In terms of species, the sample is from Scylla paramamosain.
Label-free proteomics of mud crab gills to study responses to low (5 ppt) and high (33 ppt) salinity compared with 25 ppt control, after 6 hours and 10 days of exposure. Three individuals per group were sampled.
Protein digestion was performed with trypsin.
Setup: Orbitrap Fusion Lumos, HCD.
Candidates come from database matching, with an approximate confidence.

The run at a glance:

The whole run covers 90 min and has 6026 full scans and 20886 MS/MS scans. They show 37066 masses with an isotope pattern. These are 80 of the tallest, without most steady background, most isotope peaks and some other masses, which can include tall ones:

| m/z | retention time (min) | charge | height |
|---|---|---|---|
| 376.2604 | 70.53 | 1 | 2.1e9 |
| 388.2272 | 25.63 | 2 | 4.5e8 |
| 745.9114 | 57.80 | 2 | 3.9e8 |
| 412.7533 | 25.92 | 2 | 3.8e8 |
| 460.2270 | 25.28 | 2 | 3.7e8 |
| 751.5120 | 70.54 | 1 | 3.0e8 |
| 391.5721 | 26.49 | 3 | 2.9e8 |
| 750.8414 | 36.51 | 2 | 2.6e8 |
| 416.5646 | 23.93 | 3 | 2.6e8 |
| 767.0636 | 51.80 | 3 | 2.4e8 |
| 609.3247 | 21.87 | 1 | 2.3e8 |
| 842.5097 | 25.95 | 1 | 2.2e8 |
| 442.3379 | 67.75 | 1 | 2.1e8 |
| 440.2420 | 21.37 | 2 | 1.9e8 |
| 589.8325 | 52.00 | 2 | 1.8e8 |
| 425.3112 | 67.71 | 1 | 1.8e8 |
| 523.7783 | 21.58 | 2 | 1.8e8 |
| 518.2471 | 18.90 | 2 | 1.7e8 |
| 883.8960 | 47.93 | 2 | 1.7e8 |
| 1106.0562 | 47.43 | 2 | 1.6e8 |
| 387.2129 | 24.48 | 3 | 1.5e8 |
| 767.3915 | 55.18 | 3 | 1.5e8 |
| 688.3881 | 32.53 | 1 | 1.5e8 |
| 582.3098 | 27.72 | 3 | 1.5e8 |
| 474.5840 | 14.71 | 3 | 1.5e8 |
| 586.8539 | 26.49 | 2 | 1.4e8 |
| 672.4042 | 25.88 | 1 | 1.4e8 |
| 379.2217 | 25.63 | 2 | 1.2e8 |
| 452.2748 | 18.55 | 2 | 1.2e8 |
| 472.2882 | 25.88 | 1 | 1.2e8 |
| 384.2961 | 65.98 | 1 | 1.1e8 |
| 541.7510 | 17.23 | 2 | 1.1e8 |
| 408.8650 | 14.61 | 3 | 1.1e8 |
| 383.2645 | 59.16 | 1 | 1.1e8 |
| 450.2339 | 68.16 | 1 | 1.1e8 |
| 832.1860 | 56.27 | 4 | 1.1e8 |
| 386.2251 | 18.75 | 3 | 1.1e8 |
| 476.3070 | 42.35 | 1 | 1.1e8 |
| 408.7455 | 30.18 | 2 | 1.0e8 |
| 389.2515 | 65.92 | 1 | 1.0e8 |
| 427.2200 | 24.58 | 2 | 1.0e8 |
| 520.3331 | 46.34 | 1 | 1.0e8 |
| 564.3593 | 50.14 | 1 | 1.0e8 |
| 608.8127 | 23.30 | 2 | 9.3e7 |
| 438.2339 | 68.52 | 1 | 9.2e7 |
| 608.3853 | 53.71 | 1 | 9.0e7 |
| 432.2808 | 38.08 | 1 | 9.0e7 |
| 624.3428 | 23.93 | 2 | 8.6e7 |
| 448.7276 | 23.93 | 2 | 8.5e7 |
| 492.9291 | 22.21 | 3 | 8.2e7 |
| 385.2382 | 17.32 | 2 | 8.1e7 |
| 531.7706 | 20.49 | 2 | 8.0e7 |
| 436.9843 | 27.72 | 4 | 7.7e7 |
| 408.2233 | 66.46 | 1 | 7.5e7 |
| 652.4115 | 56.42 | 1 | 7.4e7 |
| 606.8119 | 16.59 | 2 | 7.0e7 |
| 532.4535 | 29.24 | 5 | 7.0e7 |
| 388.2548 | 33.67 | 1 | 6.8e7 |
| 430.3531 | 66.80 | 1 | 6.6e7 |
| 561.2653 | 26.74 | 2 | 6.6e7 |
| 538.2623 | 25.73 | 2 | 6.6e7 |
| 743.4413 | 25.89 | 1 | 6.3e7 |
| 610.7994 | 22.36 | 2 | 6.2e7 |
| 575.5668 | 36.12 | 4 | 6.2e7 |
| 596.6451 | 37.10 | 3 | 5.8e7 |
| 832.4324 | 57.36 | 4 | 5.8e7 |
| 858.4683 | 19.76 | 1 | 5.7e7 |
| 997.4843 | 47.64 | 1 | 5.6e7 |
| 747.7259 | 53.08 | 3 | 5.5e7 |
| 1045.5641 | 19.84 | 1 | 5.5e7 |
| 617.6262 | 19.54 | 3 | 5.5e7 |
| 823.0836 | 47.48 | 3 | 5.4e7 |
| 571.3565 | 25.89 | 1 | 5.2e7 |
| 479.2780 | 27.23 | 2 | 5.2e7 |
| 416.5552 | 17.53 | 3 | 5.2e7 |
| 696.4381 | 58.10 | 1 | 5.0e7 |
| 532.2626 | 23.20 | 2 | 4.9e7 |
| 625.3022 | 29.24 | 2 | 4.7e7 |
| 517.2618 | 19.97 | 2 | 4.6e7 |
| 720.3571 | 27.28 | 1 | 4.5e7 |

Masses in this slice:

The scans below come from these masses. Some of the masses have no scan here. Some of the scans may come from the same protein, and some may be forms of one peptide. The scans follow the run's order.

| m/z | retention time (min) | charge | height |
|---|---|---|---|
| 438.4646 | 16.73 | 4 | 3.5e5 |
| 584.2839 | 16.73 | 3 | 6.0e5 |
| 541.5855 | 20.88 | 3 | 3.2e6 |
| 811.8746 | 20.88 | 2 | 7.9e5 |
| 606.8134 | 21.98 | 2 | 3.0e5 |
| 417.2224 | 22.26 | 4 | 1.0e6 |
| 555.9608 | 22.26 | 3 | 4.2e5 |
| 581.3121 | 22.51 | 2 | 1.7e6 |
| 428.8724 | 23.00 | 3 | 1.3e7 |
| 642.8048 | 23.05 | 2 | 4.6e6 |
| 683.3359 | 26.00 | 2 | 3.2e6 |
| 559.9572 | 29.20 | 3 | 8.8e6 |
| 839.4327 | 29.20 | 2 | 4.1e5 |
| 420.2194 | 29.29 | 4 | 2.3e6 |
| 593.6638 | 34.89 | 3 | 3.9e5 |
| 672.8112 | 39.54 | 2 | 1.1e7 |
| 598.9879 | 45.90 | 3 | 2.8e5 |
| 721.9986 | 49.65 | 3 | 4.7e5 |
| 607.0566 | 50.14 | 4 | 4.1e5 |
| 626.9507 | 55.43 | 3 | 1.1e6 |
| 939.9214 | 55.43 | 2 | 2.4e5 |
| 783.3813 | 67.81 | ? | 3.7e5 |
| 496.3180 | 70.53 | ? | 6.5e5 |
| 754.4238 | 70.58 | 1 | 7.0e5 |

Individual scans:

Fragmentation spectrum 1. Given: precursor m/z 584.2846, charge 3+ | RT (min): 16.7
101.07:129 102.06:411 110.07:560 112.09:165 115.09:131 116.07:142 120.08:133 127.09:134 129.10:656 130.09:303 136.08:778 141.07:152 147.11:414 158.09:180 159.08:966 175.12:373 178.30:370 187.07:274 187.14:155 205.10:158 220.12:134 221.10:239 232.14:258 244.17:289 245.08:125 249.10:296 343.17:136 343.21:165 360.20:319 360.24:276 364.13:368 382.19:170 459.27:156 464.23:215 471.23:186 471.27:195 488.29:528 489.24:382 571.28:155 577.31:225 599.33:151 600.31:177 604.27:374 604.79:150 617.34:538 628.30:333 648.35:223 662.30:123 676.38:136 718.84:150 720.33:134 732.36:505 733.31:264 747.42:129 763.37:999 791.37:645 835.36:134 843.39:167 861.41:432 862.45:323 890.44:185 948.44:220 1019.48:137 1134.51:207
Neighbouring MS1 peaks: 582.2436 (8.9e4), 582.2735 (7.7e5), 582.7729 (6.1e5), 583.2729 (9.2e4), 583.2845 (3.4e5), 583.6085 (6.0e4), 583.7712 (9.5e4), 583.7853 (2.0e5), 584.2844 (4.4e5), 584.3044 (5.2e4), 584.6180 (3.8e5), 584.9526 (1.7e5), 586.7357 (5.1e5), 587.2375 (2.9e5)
Match: DAIDRGYVEDEQGRK
Probability: 99%
Protein: a variant or close relative of Cryptocyanin (O3P69_003805, A0AAW0UDB6)
Peak annotations: a(7) = 763.37, a(2) = 159.08, Imm-Y = 136.08, y(1)-H2O = 129.10, b(7) = 791.37, y(5) = 617.34, y(4) = 488.29, y(6) = 732.36, y(7) = 861.41, y(1) = 147.11, Imm-E = 102.06, b(6) = 628.30, a(8) = 862.45, y(1)-NH3 = 130.09, y(3) = 360.24, b(2) = 187.07, b(10) = 1134.51, y(4)-NH3 = 471.27, internal-EQGR = 471.23, b(8) = 890.44, y(5)-NH3 = 600.31, y(7)-H2O = 843.39, Imm-R-NH3 = 112.09, y(3)-NH3 = 343.21, b(5) = 571.28, y(5)-H2O = 599.33, b(9) = 1019.48, Imm-Q = 101.07, internal-ED = 245.08

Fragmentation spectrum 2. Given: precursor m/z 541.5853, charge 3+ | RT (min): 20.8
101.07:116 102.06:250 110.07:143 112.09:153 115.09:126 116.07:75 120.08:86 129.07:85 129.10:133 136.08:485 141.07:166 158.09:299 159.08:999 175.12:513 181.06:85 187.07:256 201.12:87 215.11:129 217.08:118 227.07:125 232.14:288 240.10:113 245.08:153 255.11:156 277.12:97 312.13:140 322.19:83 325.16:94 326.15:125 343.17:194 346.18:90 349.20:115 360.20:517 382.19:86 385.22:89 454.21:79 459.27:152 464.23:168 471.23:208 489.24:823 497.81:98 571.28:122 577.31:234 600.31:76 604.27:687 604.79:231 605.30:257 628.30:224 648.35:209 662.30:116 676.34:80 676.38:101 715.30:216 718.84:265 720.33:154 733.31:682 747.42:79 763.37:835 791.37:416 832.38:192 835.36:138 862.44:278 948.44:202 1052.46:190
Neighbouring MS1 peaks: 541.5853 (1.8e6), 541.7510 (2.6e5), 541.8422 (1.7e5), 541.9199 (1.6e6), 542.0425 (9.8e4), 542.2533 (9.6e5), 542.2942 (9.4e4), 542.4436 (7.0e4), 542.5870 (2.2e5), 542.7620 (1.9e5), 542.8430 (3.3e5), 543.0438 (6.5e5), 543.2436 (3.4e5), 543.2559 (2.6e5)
Compared with scan 1, the neutral mass is about 128.10 Da lighter. Recurring here: that scan's b(2), b(5), b(6) and b(7). Moved by the same mass: scan 1's y(3) to 232.14 (y(2) here), y(4) to 360.20 (y(3) here), y(5) to 489.24 (y(4) here), y(6) to 604.27 (y(5) here), y(7) to 733.31 (y(6) here).
Match: DAIDRGYVEDEQGR
Probability: 99%
Protein: a variant or close relative of Cryptocyanin (O3P69_003805, A0AAW0UDB6)
Peak annotations: a(2) = 159.08, a(7) = 763.37, y(4) = 489.24, y(5) = 604.27, y(6) = 733.31, y(3) = 360.20, y(1) = 175.12, Imm-Y = 136.08, b(7) = 791.37, y(1)-NH3 = 158.09, y(2) = 232.14, y(12)++ = 718.84, b(2) = 187.07, Imm-E = 102.06, y(10)++ = 604.79, b(6) = 628.30, y(6)-H2O = 715.30, y(4)-H2O = 471.23, y(3)-NH3 = 343.17, y(7) = 832.38, y(9) = 1052.46, internal-ED = 245.08, Imm-R-NH3 = 112.09, y(2)-NH3 = 215.11, internal-ED-H2O = 227.07, b(5) = 571.28, internal-ED-CO = 217.08, y(11)++ = 662.30, Imm-Q = 101.07, internal-IDR = 385.22, a(6) = 600.31

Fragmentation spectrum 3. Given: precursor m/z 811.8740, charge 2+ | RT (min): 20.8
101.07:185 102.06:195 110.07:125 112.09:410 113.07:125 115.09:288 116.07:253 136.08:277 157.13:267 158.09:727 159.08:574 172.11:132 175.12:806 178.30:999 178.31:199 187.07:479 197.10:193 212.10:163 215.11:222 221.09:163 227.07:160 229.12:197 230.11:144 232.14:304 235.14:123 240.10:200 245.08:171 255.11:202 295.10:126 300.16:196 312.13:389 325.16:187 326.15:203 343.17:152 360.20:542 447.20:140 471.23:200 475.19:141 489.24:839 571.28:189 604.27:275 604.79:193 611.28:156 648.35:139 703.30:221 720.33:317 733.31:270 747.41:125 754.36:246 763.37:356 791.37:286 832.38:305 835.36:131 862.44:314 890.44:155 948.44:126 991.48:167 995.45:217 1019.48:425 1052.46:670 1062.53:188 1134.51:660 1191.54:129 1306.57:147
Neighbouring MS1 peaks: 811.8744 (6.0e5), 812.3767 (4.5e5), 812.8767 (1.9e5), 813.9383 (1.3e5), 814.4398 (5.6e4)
The same neutral mass as scan 2, in a different charge state and at about the same time. Shared peaks include that scan's y(2), y(3), y(4), y(5), y(6), y(7), y(9) and y(10)++.
Match: DAIDRGYVEDEQGR
Probability: 99%
Protein: a variant or close relative of Cryptocyanin (O3P69_003805, A0AAW0UDB6)
Peak annotations: y(4) = 489.24, y(1) = 175.12, y(1)-NH3 = 158.09, y(9) = 1052.46, b(10) = 1134.51, a(2) = 159.08, y(3) = 360.20, b(2) = 187.07, b(9) = 1019.48, Imm-R-NH3 = 112.09, a(7) = 763.37, a(8) = 862.44, y(7) = 832.38, y(2) = 232.14, b(7) = 791.37, Imm-Y = 136.08, y(5) = 604.27, y(6) = 733.31, y(13)++ = 754.36, y(2)-NH3 = 215.11, y(8) = 995.45, y(4)-H2O = 471.23, internal-ID = 229.12, b(3) = 300.16, Imm-E = 102.06, y(10)++ = 604.79, b(5) = 571.28, Imm-Q = 101.07, internal-ED = 245.08, a(9) = 991.48, internal-GY = 221.09, internal-ED-H2O = 227.07, b(6)-NH3 = 611.28, b(8) = 890.44, y(3)-NH3 = 343.17, y(11)-NH3 = 1306.57, y(10)-NH3 = 1191.54

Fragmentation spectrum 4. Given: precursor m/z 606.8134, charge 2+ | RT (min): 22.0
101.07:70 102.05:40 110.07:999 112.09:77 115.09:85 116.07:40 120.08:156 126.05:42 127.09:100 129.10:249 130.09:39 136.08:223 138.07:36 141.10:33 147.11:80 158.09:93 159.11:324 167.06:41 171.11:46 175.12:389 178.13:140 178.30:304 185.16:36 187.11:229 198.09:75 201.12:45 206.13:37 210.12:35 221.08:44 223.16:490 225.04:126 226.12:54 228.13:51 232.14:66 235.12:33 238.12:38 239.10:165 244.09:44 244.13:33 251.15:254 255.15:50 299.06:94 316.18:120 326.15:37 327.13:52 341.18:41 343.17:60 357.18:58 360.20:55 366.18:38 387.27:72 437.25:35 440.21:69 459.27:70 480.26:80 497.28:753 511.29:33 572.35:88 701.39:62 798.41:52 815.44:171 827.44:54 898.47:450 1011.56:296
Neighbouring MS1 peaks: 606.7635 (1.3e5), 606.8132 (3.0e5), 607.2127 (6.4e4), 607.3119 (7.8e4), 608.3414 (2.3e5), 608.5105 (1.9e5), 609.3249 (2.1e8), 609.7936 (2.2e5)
Match: HLM(ox)NELVQGR
Probability: 99%
Protein: a variant or close relative of Cryptocyanin (O3P69_003805, A0AAW0UDB6)
Peak annotations: Imm-H = 110.07, a(2) = 223.16, y(8)-CH4SO = 898.47, y(1) = 175.12, y(9)-CH4SO = 1011.56, b(2) = 251.15, y(7) = 815.44, y(1)-NH3 = 158.09, y(5) = 572.35, Imm-R-NH3 = 112.09, y(4) = 459.27, Imm-Q = 101.07, y(2) = 232.14, y(6) = 701.39, y(3)-NH3 = 343.17, internal-NEL = 357.18, y(3) = 360.20, y(7)-NH3 = 798.41, Imm-E = 102.05

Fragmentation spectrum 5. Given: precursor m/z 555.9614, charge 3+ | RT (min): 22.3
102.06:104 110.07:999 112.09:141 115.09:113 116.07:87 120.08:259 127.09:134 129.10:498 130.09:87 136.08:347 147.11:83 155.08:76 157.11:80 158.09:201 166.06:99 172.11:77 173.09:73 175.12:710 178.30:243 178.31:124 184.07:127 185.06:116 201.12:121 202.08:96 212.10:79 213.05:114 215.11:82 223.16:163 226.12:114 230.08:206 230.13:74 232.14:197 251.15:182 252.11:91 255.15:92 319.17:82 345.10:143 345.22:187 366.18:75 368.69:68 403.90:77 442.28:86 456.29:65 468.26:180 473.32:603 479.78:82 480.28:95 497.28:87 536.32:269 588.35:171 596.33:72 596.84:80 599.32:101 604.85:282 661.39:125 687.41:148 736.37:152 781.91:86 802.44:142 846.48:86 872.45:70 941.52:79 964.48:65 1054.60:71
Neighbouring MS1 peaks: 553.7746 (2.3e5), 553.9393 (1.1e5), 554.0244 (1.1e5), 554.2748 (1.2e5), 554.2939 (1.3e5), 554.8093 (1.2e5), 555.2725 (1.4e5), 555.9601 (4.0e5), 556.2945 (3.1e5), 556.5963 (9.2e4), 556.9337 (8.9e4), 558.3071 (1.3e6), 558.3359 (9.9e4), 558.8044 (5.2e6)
Match: NDDIHLRDVDKIGR
Probability: 99%
Protein: a variant or close relative of Cryptocyanin (O3P69_003805, A0AAW0UDB6)
Peak annotations: Imm-H = 110.07, y(1) = 175.12, y(4) = 473.32, y(10)++ = 604.85, y(9)++ = 536.32, b(2) = 230.08, y(1)-NH3 = 158.09, y(2) = 232.14, y(3) = 345.22, internal-IH = 251.15, y(5) = 588.35, internal-IH-CO = 223.16, y(6) = 687.41, b(3) = 345.10, y(7) = 802.44, Imm-R-NH3 = 112.09, y(11)++ = 661.39, b(2)-NH3 = 213.05, a(2) = 202.08, y(8)++ isotope = 480.28, y(8)++ = 479.78, y(2)-NH3 = 215.11, y(10)-NH3++ isotope = 596.84, y(1)-H2O = 157.11, y(8)-NH3 = 941.52, internal-DIH = 366.18, y(10)-NH3++ = 596.33, y(9)-NH3 = 1054.60, y(4)-NH3 = 456.29

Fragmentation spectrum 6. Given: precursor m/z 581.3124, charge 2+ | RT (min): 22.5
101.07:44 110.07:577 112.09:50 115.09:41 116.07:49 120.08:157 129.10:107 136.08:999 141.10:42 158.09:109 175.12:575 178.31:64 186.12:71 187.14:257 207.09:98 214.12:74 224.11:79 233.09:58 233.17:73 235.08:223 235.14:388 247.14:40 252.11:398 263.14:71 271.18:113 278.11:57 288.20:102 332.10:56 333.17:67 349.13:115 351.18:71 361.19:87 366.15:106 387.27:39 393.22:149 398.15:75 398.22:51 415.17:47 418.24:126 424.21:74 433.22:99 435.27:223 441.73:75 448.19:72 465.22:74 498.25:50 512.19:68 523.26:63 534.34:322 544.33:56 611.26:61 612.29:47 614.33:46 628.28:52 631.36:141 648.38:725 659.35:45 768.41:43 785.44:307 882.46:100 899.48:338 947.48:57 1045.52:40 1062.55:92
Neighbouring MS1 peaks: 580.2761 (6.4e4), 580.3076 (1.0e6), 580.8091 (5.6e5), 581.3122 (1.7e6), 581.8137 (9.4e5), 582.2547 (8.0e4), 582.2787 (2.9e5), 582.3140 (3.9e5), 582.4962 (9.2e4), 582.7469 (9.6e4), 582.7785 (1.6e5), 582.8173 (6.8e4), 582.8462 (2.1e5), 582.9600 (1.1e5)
Match: VYNHNVFLR
Probability: 50%
Not ruled out: VYNHNVFIR, probability 50%
Protein: a variant or close relative of Cryptocyanin (O3P69_003805, A0AAW0UDB6)
Peak annotations under the best match: Imm-Y = 136.08, y(5) = 648.38, Imm-H = 110.07, y(1) = 175.12, internal-NH = 252.11, a(2) = 235.14, y(7) = 899.48, y(4) = 534.34, y(6) = 785.44, y(3) = 435.27, Imm-F = 120.08, y(6)++ = 393.22, y(5)-NH3 = 631.36, y(3)-NH3 = 418.24, y(2)-NH3 = 271.18, y(1)-NH3 = 158.09, internal-NHN = 366.15, y(2) = 288.20, y(7)-NH3 = 882.46, y(8) = 1062.55, internal-NVF = 361.19, internal-NH-CO = 224.11, y(7)-NH3++ = 441.73, internal-NHNV = 465.22, internal-NV = 214.12, b(2) = 263.14, internal-NV-CO = 186.12, internal-HNV = 351.18, y(8)-NH3++ = 523.26, b(5)-NH3 = 611.26, internal-YN = 278.11, b(5) = 628.28, internal-HNVF = 498.25, Imm-R-NH3 = 112.09, internal-YNH = 415.17, y(6)-NH3 = 768.41, y(8)-NH3 = 1045.52, internal-VF = 247.14

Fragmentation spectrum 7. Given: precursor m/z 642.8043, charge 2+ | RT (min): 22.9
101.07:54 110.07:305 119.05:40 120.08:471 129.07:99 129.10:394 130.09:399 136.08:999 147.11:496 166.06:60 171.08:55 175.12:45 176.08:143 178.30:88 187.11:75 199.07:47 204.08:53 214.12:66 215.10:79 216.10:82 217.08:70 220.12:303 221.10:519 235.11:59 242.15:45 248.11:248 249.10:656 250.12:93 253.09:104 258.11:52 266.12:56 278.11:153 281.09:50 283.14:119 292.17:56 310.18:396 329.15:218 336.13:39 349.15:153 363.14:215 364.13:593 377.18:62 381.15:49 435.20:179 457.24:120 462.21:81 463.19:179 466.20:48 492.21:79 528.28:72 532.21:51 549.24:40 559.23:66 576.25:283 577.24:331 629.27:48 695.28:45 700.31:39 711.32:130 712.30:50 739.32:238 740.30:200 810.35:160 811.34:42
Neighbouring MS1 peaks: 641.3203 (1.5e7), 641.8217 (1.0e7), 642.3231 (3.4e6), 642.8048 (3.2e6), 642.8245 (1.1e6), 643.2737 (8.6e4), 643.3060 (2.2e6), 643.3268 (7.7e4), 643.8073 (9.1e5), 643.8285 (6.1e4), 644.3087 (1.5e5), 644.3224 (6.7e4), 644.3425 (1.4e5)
Match: QHDVNYAFYK
Probability: 99%
Protein: a variant or close relative of Cryptocyanin (O3P69_003805, A0AAW0UDB6)
Peak annotations: Imm-Y = 136.08, b(2)-NH3 = 249.10, b(3)-NH3 = 364.13, y(1) = 147.11, Imm-F = 120.08, y(1)-NH3 = 130.09, y(2) = 310.18, y(1)-H2O = 129.10, b(5)-NH3 = 577.24, Imm-H = 110.07, b(5)-H2O = 576.25, b(2)-H2O = 248.11, b(6)-H2O = 739.32, internal-DVN = 329.15, b(3)-H2O = 363.14, b(6)-NH3 = 740.30, b(4)-NH3 = 463.19, b(7)-H2O = 810.35, internal-NYA = 349.15, internal-NY = 278.11, y(3) = 457.24, internal-HD = 253.09, internal-NY-CO = 250.12, b(4)-H2O = 462.21, internal-DV = 215.10, internal-DVNY = 492.21, internal-DV-CO = 187.11, y(4) = 528.28, internal-VN = 214.12, internal-VNY = 377.18, internal-YA = 235.11, y(2)-H2O = 292.17, b(2) = 266.12, a(1) = 101.07, b(3) = 381.15, internal-HDVN = 466.20, b(7)-NH3 = 811.34

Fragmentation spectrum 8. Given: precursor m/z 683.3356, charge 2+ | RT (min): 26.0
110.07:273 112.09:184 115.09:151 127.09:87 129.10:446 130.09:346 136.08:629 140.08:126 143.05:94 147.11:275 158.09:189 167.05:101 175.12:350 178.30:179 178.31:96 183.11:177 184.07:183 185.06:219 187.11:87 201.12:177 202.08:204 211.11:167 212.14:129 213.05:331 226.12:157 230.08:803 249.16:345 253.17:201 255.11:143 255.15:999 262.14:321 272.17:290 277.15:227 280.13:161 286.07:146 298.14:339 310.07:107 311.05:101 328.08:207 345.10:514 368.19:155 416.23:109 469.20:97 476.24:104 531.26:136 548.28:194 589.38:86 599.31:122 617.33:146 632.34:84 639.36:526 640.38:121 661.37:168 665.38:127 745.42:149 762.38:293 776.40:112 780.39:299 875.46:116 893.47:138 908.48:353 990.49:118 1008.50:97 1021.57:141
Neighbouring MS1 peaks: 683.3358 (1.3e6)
Match: NDDIYLRDVDK
Probability: 99%
Protein: a variant or close relative of Cryptocyanin (O3P69_003805, A0AAW0UDB6)
Peak annotations: b(2) = 230.08, Imm-Y = 136.08, b(3) = 345.10, y(1)-H2O = 129.10, y(7) = 908.48, y(1)-NH3 = 130.09, b(2)-NH3 = 213.05, y(2) = 262.14, y(1) = 147.11, b(3)-NH3 = 328.08, a(2) = 202.08, internal-YLRD = 548.28, Imm-R-NH3 = 112.09, y(6) = 745.42, y(8) = 1021.57, y(4) = 476.24, y(5) = 632.34

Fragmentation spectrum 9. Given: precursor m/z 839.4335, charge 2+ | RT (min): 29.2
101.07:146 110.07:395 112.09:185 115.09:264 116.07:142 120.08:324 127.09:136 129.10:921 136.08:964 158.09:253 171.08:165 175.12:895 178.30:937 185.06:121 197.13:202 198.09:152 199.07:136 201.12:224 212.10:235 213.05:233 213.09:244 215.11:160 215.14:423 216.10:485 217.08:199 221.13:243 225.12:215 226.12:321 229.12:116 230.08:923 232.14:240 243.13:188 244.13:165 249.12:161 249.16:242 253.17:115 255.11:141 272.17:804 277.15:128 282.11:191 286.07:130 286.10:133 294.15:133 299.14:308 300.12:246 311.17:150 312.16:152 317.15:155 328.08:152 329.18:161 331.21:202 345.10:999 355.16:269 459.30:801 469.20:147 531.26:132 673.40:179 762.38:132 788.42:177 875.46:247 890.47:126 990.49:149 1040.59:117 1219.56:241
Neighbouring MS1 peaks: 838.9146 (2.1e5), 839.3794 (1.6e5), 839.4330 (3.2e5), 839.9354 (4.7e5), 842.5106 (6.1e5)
Compared with scan 8, this peptide measures about 312.20 Da heavier. Shared peaks include scan 8's b(2) and b(3). Moved by the same mass: that scan's y(1) to 459.30 (y(4) here), y(4) to 788.42 (y(7) here).
Match: NDDIYLRDVDKVGR
Probability: 99%
Protein: a variant or close relative of Cryptocyanin (O3P69_003805, A0AAW0UDB6)
Peak annotations: b(3) = 345.10, Imm-Y = 136.08, b(2) = 230.08, y(1) = 175.12, y(4) = 459.30, y(1)-NH3 = 158.09, b(10) = 1219.56, y(2) = 232.14, b(2)-NH3 = 213.05, y(3) = 331.21, Imm-R-NH3 = 112.09, y(6) = 673.40, y(7) = 788.42, y(2)-NH3 = 215.11, b(3)-NH3 = 328.08, y(9)-NH3 = 1040.59

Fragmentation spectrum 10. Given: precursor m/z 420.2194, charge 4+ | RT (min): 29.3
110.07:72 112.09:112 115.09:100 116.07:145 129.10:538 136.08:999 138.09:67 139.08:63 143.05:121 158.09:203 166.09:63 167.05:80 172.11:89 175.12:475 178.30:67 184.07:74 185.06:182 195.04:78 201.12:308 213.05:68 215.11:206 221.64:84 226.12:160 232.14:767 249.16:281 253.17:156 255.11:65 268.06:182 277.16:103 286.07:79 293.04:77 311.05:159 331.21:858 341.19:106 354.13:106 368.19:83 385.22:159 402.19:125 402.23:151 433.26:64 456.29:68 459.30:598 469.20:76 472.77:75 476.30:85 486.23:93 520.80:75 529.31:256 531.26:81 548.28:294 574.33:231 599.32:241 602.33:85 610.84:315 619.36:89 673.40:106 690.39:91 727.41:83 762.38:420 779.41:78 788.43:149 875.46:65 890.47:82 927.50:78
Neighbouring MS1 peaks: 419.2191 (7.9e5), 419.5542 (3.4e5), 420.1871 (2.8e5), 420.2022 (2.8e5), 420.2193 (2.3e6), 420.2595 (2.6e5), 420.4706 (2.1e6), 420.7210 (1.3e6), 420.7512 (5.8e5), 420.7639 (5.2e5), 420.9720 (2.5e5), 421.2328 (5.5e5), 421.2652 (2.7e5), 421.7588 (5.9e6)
Same neutral mass as scan 9, at another charge and at about the same time. Shared peaks include scan 9's y(1), y(2), y(3), y(4), y(6) and y(7).
Match: NDDIYLRDVDKVGR
Probability: 99%
Protein: a variant or close relative of Cryptocyanin (O3P69_003805, A0AAW0UDB6)
Peak annotations: Imm-Y = 136.08, y(3) = 331.21, y(2) = 232.14, y(4) = 459.30, y(1) = 175.12, y(10)++ = 610.84, internal-YLRD = 548.28, internal-IY-CO = 249.16, y(9)++ = 529.31, y(5) = 574.33, y(2)-NH3 = 215.11, y(1)-NH3 = 158.09, internal-LRD = 385.22, y(7) = 788.43, Imm-R-NH3 = 112.09, y(6) = 673.40, internal-IY = 277.16, internal-RDVD = 486.23, y(10)-NH3++ = 602.33, y(4)-NH3++ = 221.64, y(8)-NH3 = 927.50, y(9)-NH3++ = 520.80, y(8)++ = 472.77, b(2)-NH3 = 213.05, internal-YLR = 433.26

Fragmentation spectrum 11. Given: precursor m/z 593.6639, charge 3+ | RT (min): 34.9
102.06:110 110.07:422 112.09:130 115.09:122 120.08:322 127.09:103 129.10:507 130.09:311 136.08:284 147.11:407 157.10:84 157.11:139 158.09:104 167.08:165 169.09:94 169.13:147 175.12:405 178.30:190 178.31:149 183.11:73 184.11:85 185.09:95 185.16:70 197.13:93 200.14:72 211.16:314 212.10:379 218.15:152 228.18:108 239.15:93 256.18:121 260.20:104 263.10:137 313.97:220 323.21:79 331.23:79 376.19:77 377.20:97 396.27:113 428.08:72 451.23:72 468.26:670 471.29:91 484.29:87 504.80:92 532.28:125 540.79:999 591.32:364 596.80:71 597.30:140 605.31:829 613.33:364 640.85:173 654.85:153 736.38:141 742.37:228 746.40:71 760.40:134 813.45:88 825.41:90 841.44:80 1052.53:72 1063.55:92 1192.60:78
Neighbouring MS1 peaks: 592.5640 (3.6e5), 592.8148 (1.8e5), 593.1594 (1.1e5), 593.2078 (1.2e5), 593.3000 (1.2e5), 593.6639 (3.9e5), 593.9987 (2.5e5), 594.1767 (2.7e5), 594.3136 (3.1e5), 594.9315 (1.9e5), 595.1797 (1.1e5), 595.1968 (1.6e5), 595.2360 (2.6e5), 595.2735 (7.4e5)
Match: RVPDERIVDEVPNIK
Probability: 99%
Protein: a variant or close relative of Cryptocyanin (O3P69_003805, A0AAW0UDB6)
Peak annotations: b(9)++ = 540.79, b(10)++ = 605.31, b(4) = 468.26, y(1)-H2O = 129.10, y(1) = 147.11, internal-PN = 212.10, b(2)-NH3++ = 120.08, y(1)-NH3 = 130.09, b(11)++ = 654.85, internal-VP-CO = 169.13, b(6)-NH3 = 736.38, b(5) = 597.30, b(13)++ = 760.40, Imm-R-NH3 = 112.09, b(9)-NH3++ = 532.28, b(2) = 256.18, Imm-E = 102.06, a(2) = 228.18, y(2) = 260.20, b(6)++ = 377.20, internal-VP = 197.13, b(2)-NH3 = 239.15, b(9)-NH3 = 1063.55, y(4) = 471.29, internal-RIVD = 484.29, internal-PN-CO = 184.11, b(10)-NH3 = 1192.60, b(4)-NH3 = 451.23, b(10)-NH3++ = 596.80

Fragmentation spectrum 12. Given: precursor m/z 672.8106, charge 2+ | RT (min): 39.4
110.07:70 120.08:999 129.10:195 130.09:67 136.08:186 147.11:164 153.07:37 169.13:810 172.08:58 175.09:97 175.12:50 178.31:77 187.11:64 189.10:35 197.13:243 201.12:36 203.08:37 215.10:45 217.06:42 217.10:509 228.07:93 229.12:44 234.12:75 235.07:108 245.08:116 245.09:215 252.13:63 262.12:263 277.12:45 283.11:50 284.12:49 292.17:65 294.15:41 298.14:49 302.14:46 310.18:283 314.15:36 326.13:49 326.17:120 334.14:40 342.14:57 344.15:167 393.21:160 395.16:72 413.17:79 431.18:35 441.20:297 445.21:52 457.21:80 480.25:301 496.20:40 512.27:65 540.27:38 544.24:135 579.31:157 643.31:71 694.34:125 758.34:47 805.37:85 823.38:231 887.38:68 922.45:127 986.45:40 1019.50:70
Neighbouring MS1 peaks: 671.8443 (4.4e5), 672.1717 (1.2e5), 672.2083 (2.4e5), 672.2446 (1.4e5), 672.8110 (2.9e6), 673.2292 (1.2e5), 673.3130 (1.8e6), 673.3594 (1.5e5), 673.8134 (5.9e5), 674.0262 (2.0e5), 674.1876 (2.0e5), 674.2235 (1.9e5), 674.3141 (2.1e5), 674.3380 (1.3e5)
Match: FNPVEDVSM(ox)YK
Probability: 99%
Protein: a variant or close relative of Cryptocyanin (O3P69_003805, A0AAW0UDB6)
Peak annotations: Imm-F = 120.08, y(4)-CH4SO = 480.25, internal-PVED = 441.20, y(2) = 310.18, b(2) = 262.12, y(7)-CH4SO = 823.38, b(2)-NH3 = 245.09, y(1)-H2O = 129.10, Imm-Y = 136.08, internal-VED = 344.15, y(1) = 147.11, y(3)-CH4SO = 393.21, y(5)-CH4SO = 579.31, y(4) = 544.24, y(8)-CH4SO = 922.45, y(6)-CH4SO = 694.34, internal-PVE = 326.17, y(3) = 457.21, a(2) = 234.12, y(5) = 643.31, y(9)-CH4SO = 1019.50, y(7) = 887.38, y(1)-NH3 = 130.09, y(2)-H2O = 292.17, b(3)-NH3 = 342.14, internal-DVS-H2O = 284.12, internal-VED-H2O = 326.13, y(6) = 758.34, internal-DVS = 302.14, internal-VSM(ox) = 334.14, y(8) = 986.45, internal-PVEDV = 540.27, internal-EDVS = 431.18

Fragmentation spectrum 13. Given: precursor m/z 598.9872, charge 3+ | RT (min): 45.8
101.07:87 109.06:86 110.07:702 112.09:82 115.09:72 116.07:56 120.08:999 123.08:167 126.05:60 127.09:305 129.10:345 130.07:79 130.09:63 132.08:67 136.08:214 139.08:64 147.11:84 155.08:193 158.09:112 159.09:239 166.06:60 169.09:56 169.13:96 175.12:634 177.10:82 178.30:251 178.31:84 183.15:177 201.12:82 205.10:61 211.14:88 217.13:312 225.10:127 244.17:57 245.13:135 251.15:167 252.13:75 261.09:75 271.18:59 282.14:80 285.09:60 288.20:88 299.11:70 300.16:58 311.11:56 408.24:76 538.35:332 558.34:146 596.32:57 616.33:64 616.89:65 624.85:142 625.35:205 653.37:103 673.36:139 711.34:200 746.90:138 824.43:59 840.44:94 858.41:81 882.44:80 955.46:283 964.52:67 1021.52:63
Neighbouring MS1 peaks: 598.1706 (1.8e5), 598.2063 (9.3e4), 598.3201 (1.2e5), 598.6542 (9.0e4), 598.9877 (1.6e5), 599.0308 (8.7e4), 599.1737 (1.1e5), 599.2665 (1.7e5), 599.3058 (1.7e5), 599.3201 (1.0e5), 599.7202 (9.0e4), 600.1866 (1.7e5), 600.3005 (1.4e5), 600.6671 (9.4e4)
Match: FGPPFPIRNDDIHLR as its M+1 isotope
Probability: 99%
Protein: a variant or close relative of Cryptocyanin (O3P69_003805, A0AAW0UDB6)
Peak annotations: Imm-F = 120.08, Imm-H = 110.07, y(1) = 175.12, y(4) = 538.35, y(10)++ isotope = 625.35, internal-PIRNDD = 711.34, y(10)++ = 624.85, y(12)++ = 746.90, y(1)-NH3 = 158.09, y(5) = 653.37, y(2) = 288.20, Imm-R-NH3 = 112.09, a(2) = 177.10, y(7) = 882.44, y(3)-NH3 = 408.24, internal-GPP = 252.13, y(10)-NH3++ = 616.33, y(8)-NH3 = 1021.52, b(2) = 205.10, y(2)-NH3 = 271.18, internal-PIRND = 596.32

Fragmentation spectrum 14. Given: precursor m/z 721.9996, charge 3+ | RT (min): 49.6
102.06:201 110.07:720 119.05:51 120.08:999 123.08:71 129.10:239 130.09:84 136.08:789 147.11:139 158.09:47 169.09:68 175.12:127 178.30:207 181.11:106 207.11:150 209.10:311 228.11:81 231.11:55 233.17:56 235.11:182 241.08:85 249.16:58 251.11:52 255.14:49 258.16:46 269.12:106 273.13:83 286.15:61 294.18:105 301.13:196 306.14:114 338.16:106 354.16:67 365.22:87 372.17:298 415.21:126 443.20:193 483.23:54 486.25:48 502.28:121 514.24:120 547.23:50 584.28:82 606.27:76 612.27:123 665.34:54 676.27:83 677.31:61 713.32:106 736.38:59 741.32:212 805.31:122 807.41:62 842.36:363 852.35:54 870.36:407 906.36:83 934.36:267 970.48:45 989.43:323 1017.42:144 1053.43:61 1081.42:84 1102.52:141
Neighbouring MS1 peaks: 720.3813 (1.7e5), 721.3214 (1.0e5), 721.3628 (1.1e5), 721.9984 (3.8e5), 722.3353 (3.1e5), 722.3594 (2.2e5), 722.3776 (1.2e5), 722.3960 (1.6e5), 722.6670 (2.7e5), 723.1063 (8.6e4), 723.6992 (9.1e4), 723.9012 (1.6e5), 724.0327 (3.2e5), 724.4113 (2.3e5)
Match: ERM(ox)NEEEFIYAAYHAFK
Probability: 99%
Protein: a variant or close relative of Cryptocyanin (O3P69_003805, A0AAW0UDB6)
Peak annotations: Imm-F = 120.08, Imm-Y = 136.08, Imm-H = 110.07, b(7)-CH4SO = 870.36, internal-HA = 209.10, internal-AYH = 372.17, b(7) = 934.36, y(1)-H2O = 129.10, b(12)-H2O++ = 741.32, a(1) = 102.06, internal-YH = 301.13, internal-AAYH = 443.20, internal-YA = 235.11, internal-YA-CO = 207.11, b(8)-CH4SO = 1017.42, y(1) = 147.11, b(5)-CH4SO = 612.27, b(6) = 805.31, y(4) = 502.28, internal-YAA = 306.14, b(2)-NH3 = 269.12, internal-HA-CO = 181.11, y(2) = 294.18, y(3) = 365.22, y(1)-NH3 = 130.09, b(8) = 1081.42, internal-YH-CO = 273.13, b(5) = 676.27, a(7) = 906.36, y(7) = 807.41, b(2) = 286.15, a(8) = 1053.43, y(6) = 736.38, y(5) = 665.34, b(4)-CH4SO = 483.23, b(4) = 547.23, a(2) = 258.16, y(8) = 970.48

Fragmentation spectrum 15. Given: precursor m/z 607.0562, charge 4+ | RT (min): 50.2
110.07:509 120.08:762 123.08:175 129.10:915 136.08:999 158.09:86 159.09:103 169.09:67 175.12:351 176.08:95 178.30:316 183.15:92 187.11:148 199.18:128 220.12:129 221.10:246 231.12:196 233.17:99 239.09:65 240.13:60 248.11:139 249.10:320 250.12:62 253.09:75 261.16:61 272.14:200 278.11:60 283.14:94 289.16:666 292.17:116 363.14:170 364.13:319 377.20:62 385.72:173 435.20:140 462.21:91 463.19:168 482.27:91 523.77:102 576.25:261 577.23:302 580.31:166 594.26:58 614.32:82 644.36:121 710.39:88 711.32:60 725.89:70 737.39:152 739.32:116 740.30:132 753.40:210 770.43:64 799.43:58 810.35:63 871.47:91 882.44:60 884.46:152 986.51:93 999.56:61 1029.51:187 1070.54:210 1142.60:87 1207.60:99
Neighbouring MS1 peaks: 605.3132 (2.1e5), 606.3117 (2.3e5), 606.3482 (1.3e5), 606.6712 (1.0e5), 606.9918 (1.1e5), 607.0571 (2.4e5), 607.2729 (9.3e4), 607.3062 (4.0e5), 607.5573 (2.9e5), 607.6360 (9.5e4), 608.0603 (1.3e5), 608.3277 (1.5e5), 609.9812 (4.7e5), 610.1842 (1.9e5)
Match: QHDVNYAFYKIFEPLRDNR
Probability: 99%
Protein: a variant or close relative of Cryptocyanin (O3P69_003805, A0AAW0UDB6)
Peak annotations: Imm-Y = 136.08, Imm-F = 120.08, y(2) = 289.16, Imm-H = 110.07, y(1) = 175.12, b(2)-NH3 = 249.10, b(3)-NH3 = 364.13, b(5)-NH3 = 577.23, b(5)-H2O = 576.25, y(6)-NH3 = 753.40, y(2)-NH3 = 272.14, y(8)-NH3 = 1029.51, y(6)++ = 385.72, b(3)-H2O = 363.14, b(4)-NH3 = 463.19, y(9)++ = 580.31, b(2)-H2O = 248.11, b(6)-NH3 = 740.30, y(10)++ = 644.36, b(6)-H2O = 739.32, internal-YK = 292.17, y(8)++ = 523.77, internal-IF-CO = 233.17, b(4)-H2O = 462.21, internal-PLRD = 482.27, y(9)-NH3 = 1142.60, y(1)-NH3 = 158.09, internal-HD = 253.09, y(11)++ = 725.89, y(6) = 770.43, b(7)-H2O = 810.35, internal-NY-CO = 250.12, y(6)-NH3++ = 377.20, internal-IF = 261.16, y(7)-NH3 = 882.44, internal-NY = 278.11, b(5) = 594.26, y(12)++ = 799.43

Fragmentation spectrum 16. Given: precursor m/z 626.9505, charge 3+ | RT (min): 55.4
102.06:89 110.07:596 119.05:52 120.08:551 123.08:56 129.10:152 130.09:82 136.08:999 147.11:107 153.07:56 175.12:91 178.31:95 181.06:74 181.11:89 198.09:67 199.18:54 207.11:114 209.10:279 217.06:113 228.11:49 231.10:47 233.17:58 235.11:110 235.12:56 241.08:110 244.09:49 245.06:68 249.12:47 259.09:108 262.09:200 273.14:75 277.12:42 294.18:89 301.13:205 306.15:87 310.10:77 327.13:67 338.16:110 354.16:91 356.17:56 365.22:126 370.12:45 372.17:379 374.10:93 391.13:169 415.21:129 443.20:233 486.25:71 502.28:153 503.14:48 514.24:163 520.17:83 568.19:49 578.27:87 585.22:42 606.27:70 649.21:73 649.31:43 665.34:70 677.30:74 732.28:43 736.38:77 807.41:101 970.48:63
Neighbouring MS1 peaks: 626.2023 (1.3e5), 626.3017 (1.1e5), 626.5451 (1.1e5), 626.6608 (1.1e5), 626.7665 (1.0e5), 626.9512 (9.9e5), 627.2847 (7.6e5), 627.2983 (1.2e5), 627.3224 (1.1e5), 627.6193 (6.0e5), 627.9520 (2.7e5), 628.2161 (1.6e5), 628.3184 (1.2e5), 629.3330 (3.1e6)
Relative to scan 14, the neutral mass is about 285.15 Da lighter. Shared peaks include scan 14's y(1), y(2), y(3), y(4), y(5), y(6), y(7) and y(8). Shifted by that mass: scan 14's b(4) to 262.09 (b(2) here), b(5) to 391.13 (b(3) here), b(6) to 520.17 (b(4) here), b(7) to 649.21 (b(5) here).
Match: M(ox)NEEEFIYAAYHAFK
Probability: 99%
Protein: a variant or close relative of Cryptocyanin (O3P69_003805, A0AAW0UDB6)
Peak annotations: Imm-Y = 136.08, Imm-H = 110.07, Imm-F = 120.08, internal-AYH = 372.17, internal-HA = 209.10, internal-AAYH = 443.20, internal-YH = 301.13, b(2) = 262.09, b(3) = 391.13, y(4) = 502.28, y(1)-H2O = 129.10, y(3) = 365.22, internal-YA-CO = 207.11, internal-EE-H2O = 241.08, internal-YA = 235.11, internal-EE = 259.09, y(1) = 147.11, y(7) = 807.41, b(3)-NH3 = 374.10, internal-HA-CO = 181.11, y(2) = 294.18, Imm-E = 102.06, internal-YAA = 306.15, b(4) = 520.17, y(1)-NH3 = 130.09, y(6) = 736.38, internal-YH-CO = 273.14, b(5) = 649.21, y(5) = 665.34, b(2)-NH3 = 245.06, b(3)-CH4SO = 327.13, b(2)-CH4SO = 198.09, y(8) = 970.48, internal-HAF = 356.17, internal-NE = 244.09, b(4)-NH3 = 503.14, internal-EE-CO = 231.10, internal-EF-CO = 249.12, b(6)-CH4SO = 732.28, internal-EF = 277.12, b(5)-CH4SO = 585.22

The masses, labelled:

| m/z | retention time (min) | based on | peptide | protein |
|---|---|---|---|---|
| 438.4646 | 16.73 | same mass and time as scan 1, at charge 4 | DAIDRGYVEDEQGRK | a variant or close relative of Cryptocyanin (A0AAW0UDB6) |
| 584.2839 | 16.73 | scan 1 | DAIDRGYVEDEQGRK | a variant or close relative of Cryptocyanin (A0AAW0UDB6) |
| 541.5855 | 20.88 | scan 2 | DAIDRGYVEDEQGR | a variant or close relative of Cryptocyanin (A0AAW0UDB6) |
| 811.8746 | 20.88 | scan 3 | DAIDRGYVEDEQGR | a variant or close relative of Cryptocyanin (A0AAW0UDB6) |
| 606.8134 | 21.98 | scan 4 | HLM(ox)NELVQGR | a variant or close relative of Cryptocyanin (A0AAW0UDB6) |
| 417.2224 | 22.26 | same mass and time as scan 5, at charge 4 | NDDIHLRDVDKIGR | a variant or close relative of Cryptocyanin (A0AAW0UDB6) |
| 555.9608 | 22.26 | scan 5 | NDDIHLRDVDKIGR | a variant or close relative of Cryptocyanin (A0AAW0UDB6) |
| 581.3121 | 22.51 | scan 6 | VYNHNVFLR (I or L uncertain) | a variant or close relative of Cryptocyanin (A0AAW0UDB6) |
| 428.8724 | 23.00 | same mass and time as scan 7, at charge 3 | QHDVNYAFYK | a variant or close relative of Cryptocyanin (A0AAW0UDB6) |
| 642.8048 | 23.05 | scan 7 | QHDVNYAFYK | a variant or close relative of Cryptocyanin (A0AAW0UDB6) |
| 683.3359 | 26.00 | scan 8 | NDDIYLRDVDK | a variant or close relative of Cryptocyanin (A0AAW0UDB6) |
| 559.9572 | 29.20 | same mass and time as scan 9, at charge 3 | NDDIYLRDVDKVGR | a variant or close relative of Cryptocyanin (A0AAW0UDB6) |
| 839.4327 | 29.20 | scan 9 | NDDIYLRDVDKVGR | a variant or close relative of Cryptocyanin (A0AAW0UDB6) |
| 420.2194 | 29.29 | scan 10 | NDDIYLRDVDKVGR | a variant or close relative of Cryptocyanin (A0AAW0UDB6) |
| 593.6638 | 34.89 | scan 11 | RVPDERIVDEVPNIK | a variant or close relative of Cryptocyanin (A0AAW0UDB6) |
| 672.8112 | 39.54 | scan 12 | FNPVEDVSM(ox)YK | a variant or close relative of Cryptocyanin (A0AAW0UDB6) |
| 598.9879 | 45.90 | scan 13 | FGPPFPIRNDDIHLR as its M+1 isotope | a variant or close relative of Cryptocyanin (A0AAW0UDB6) |
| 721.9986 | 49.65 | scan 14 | ERM(ox)NEEEFIYAAYHAFK | a variant or close relative of Cryptocyanin (A0AAW0UDB6) |
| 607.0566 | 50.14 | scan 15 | QHDVNYAFYKIFEPLRDNR | a variant or close relative of Cryptocyanin (A0AAW0UDB6) |
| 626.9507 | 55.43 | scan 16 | M(ox)NEEEFIYAAYHAFK | a variant or close relative of Cryptocyanin (A0AAW0UDB6) |
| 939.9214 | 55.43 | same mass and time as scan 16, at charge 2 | M(ox)NEEEFIYAAYHAFK | a variant or close relative of Cryptocyanin (A0AAW0UDB6) |
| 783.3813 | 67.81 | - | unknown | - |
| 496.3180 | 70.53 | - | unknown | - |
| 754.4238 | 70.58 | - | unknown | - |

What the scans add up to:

- Scans 1, 2, 3, 4, 5, 6, 7, 8, 9, 10, 11, 12, 13, 14, 15 and 16: 14 peptides of Cryptocyanin (O3P69_003805, A0AAW0UDB6) or of its close relatives.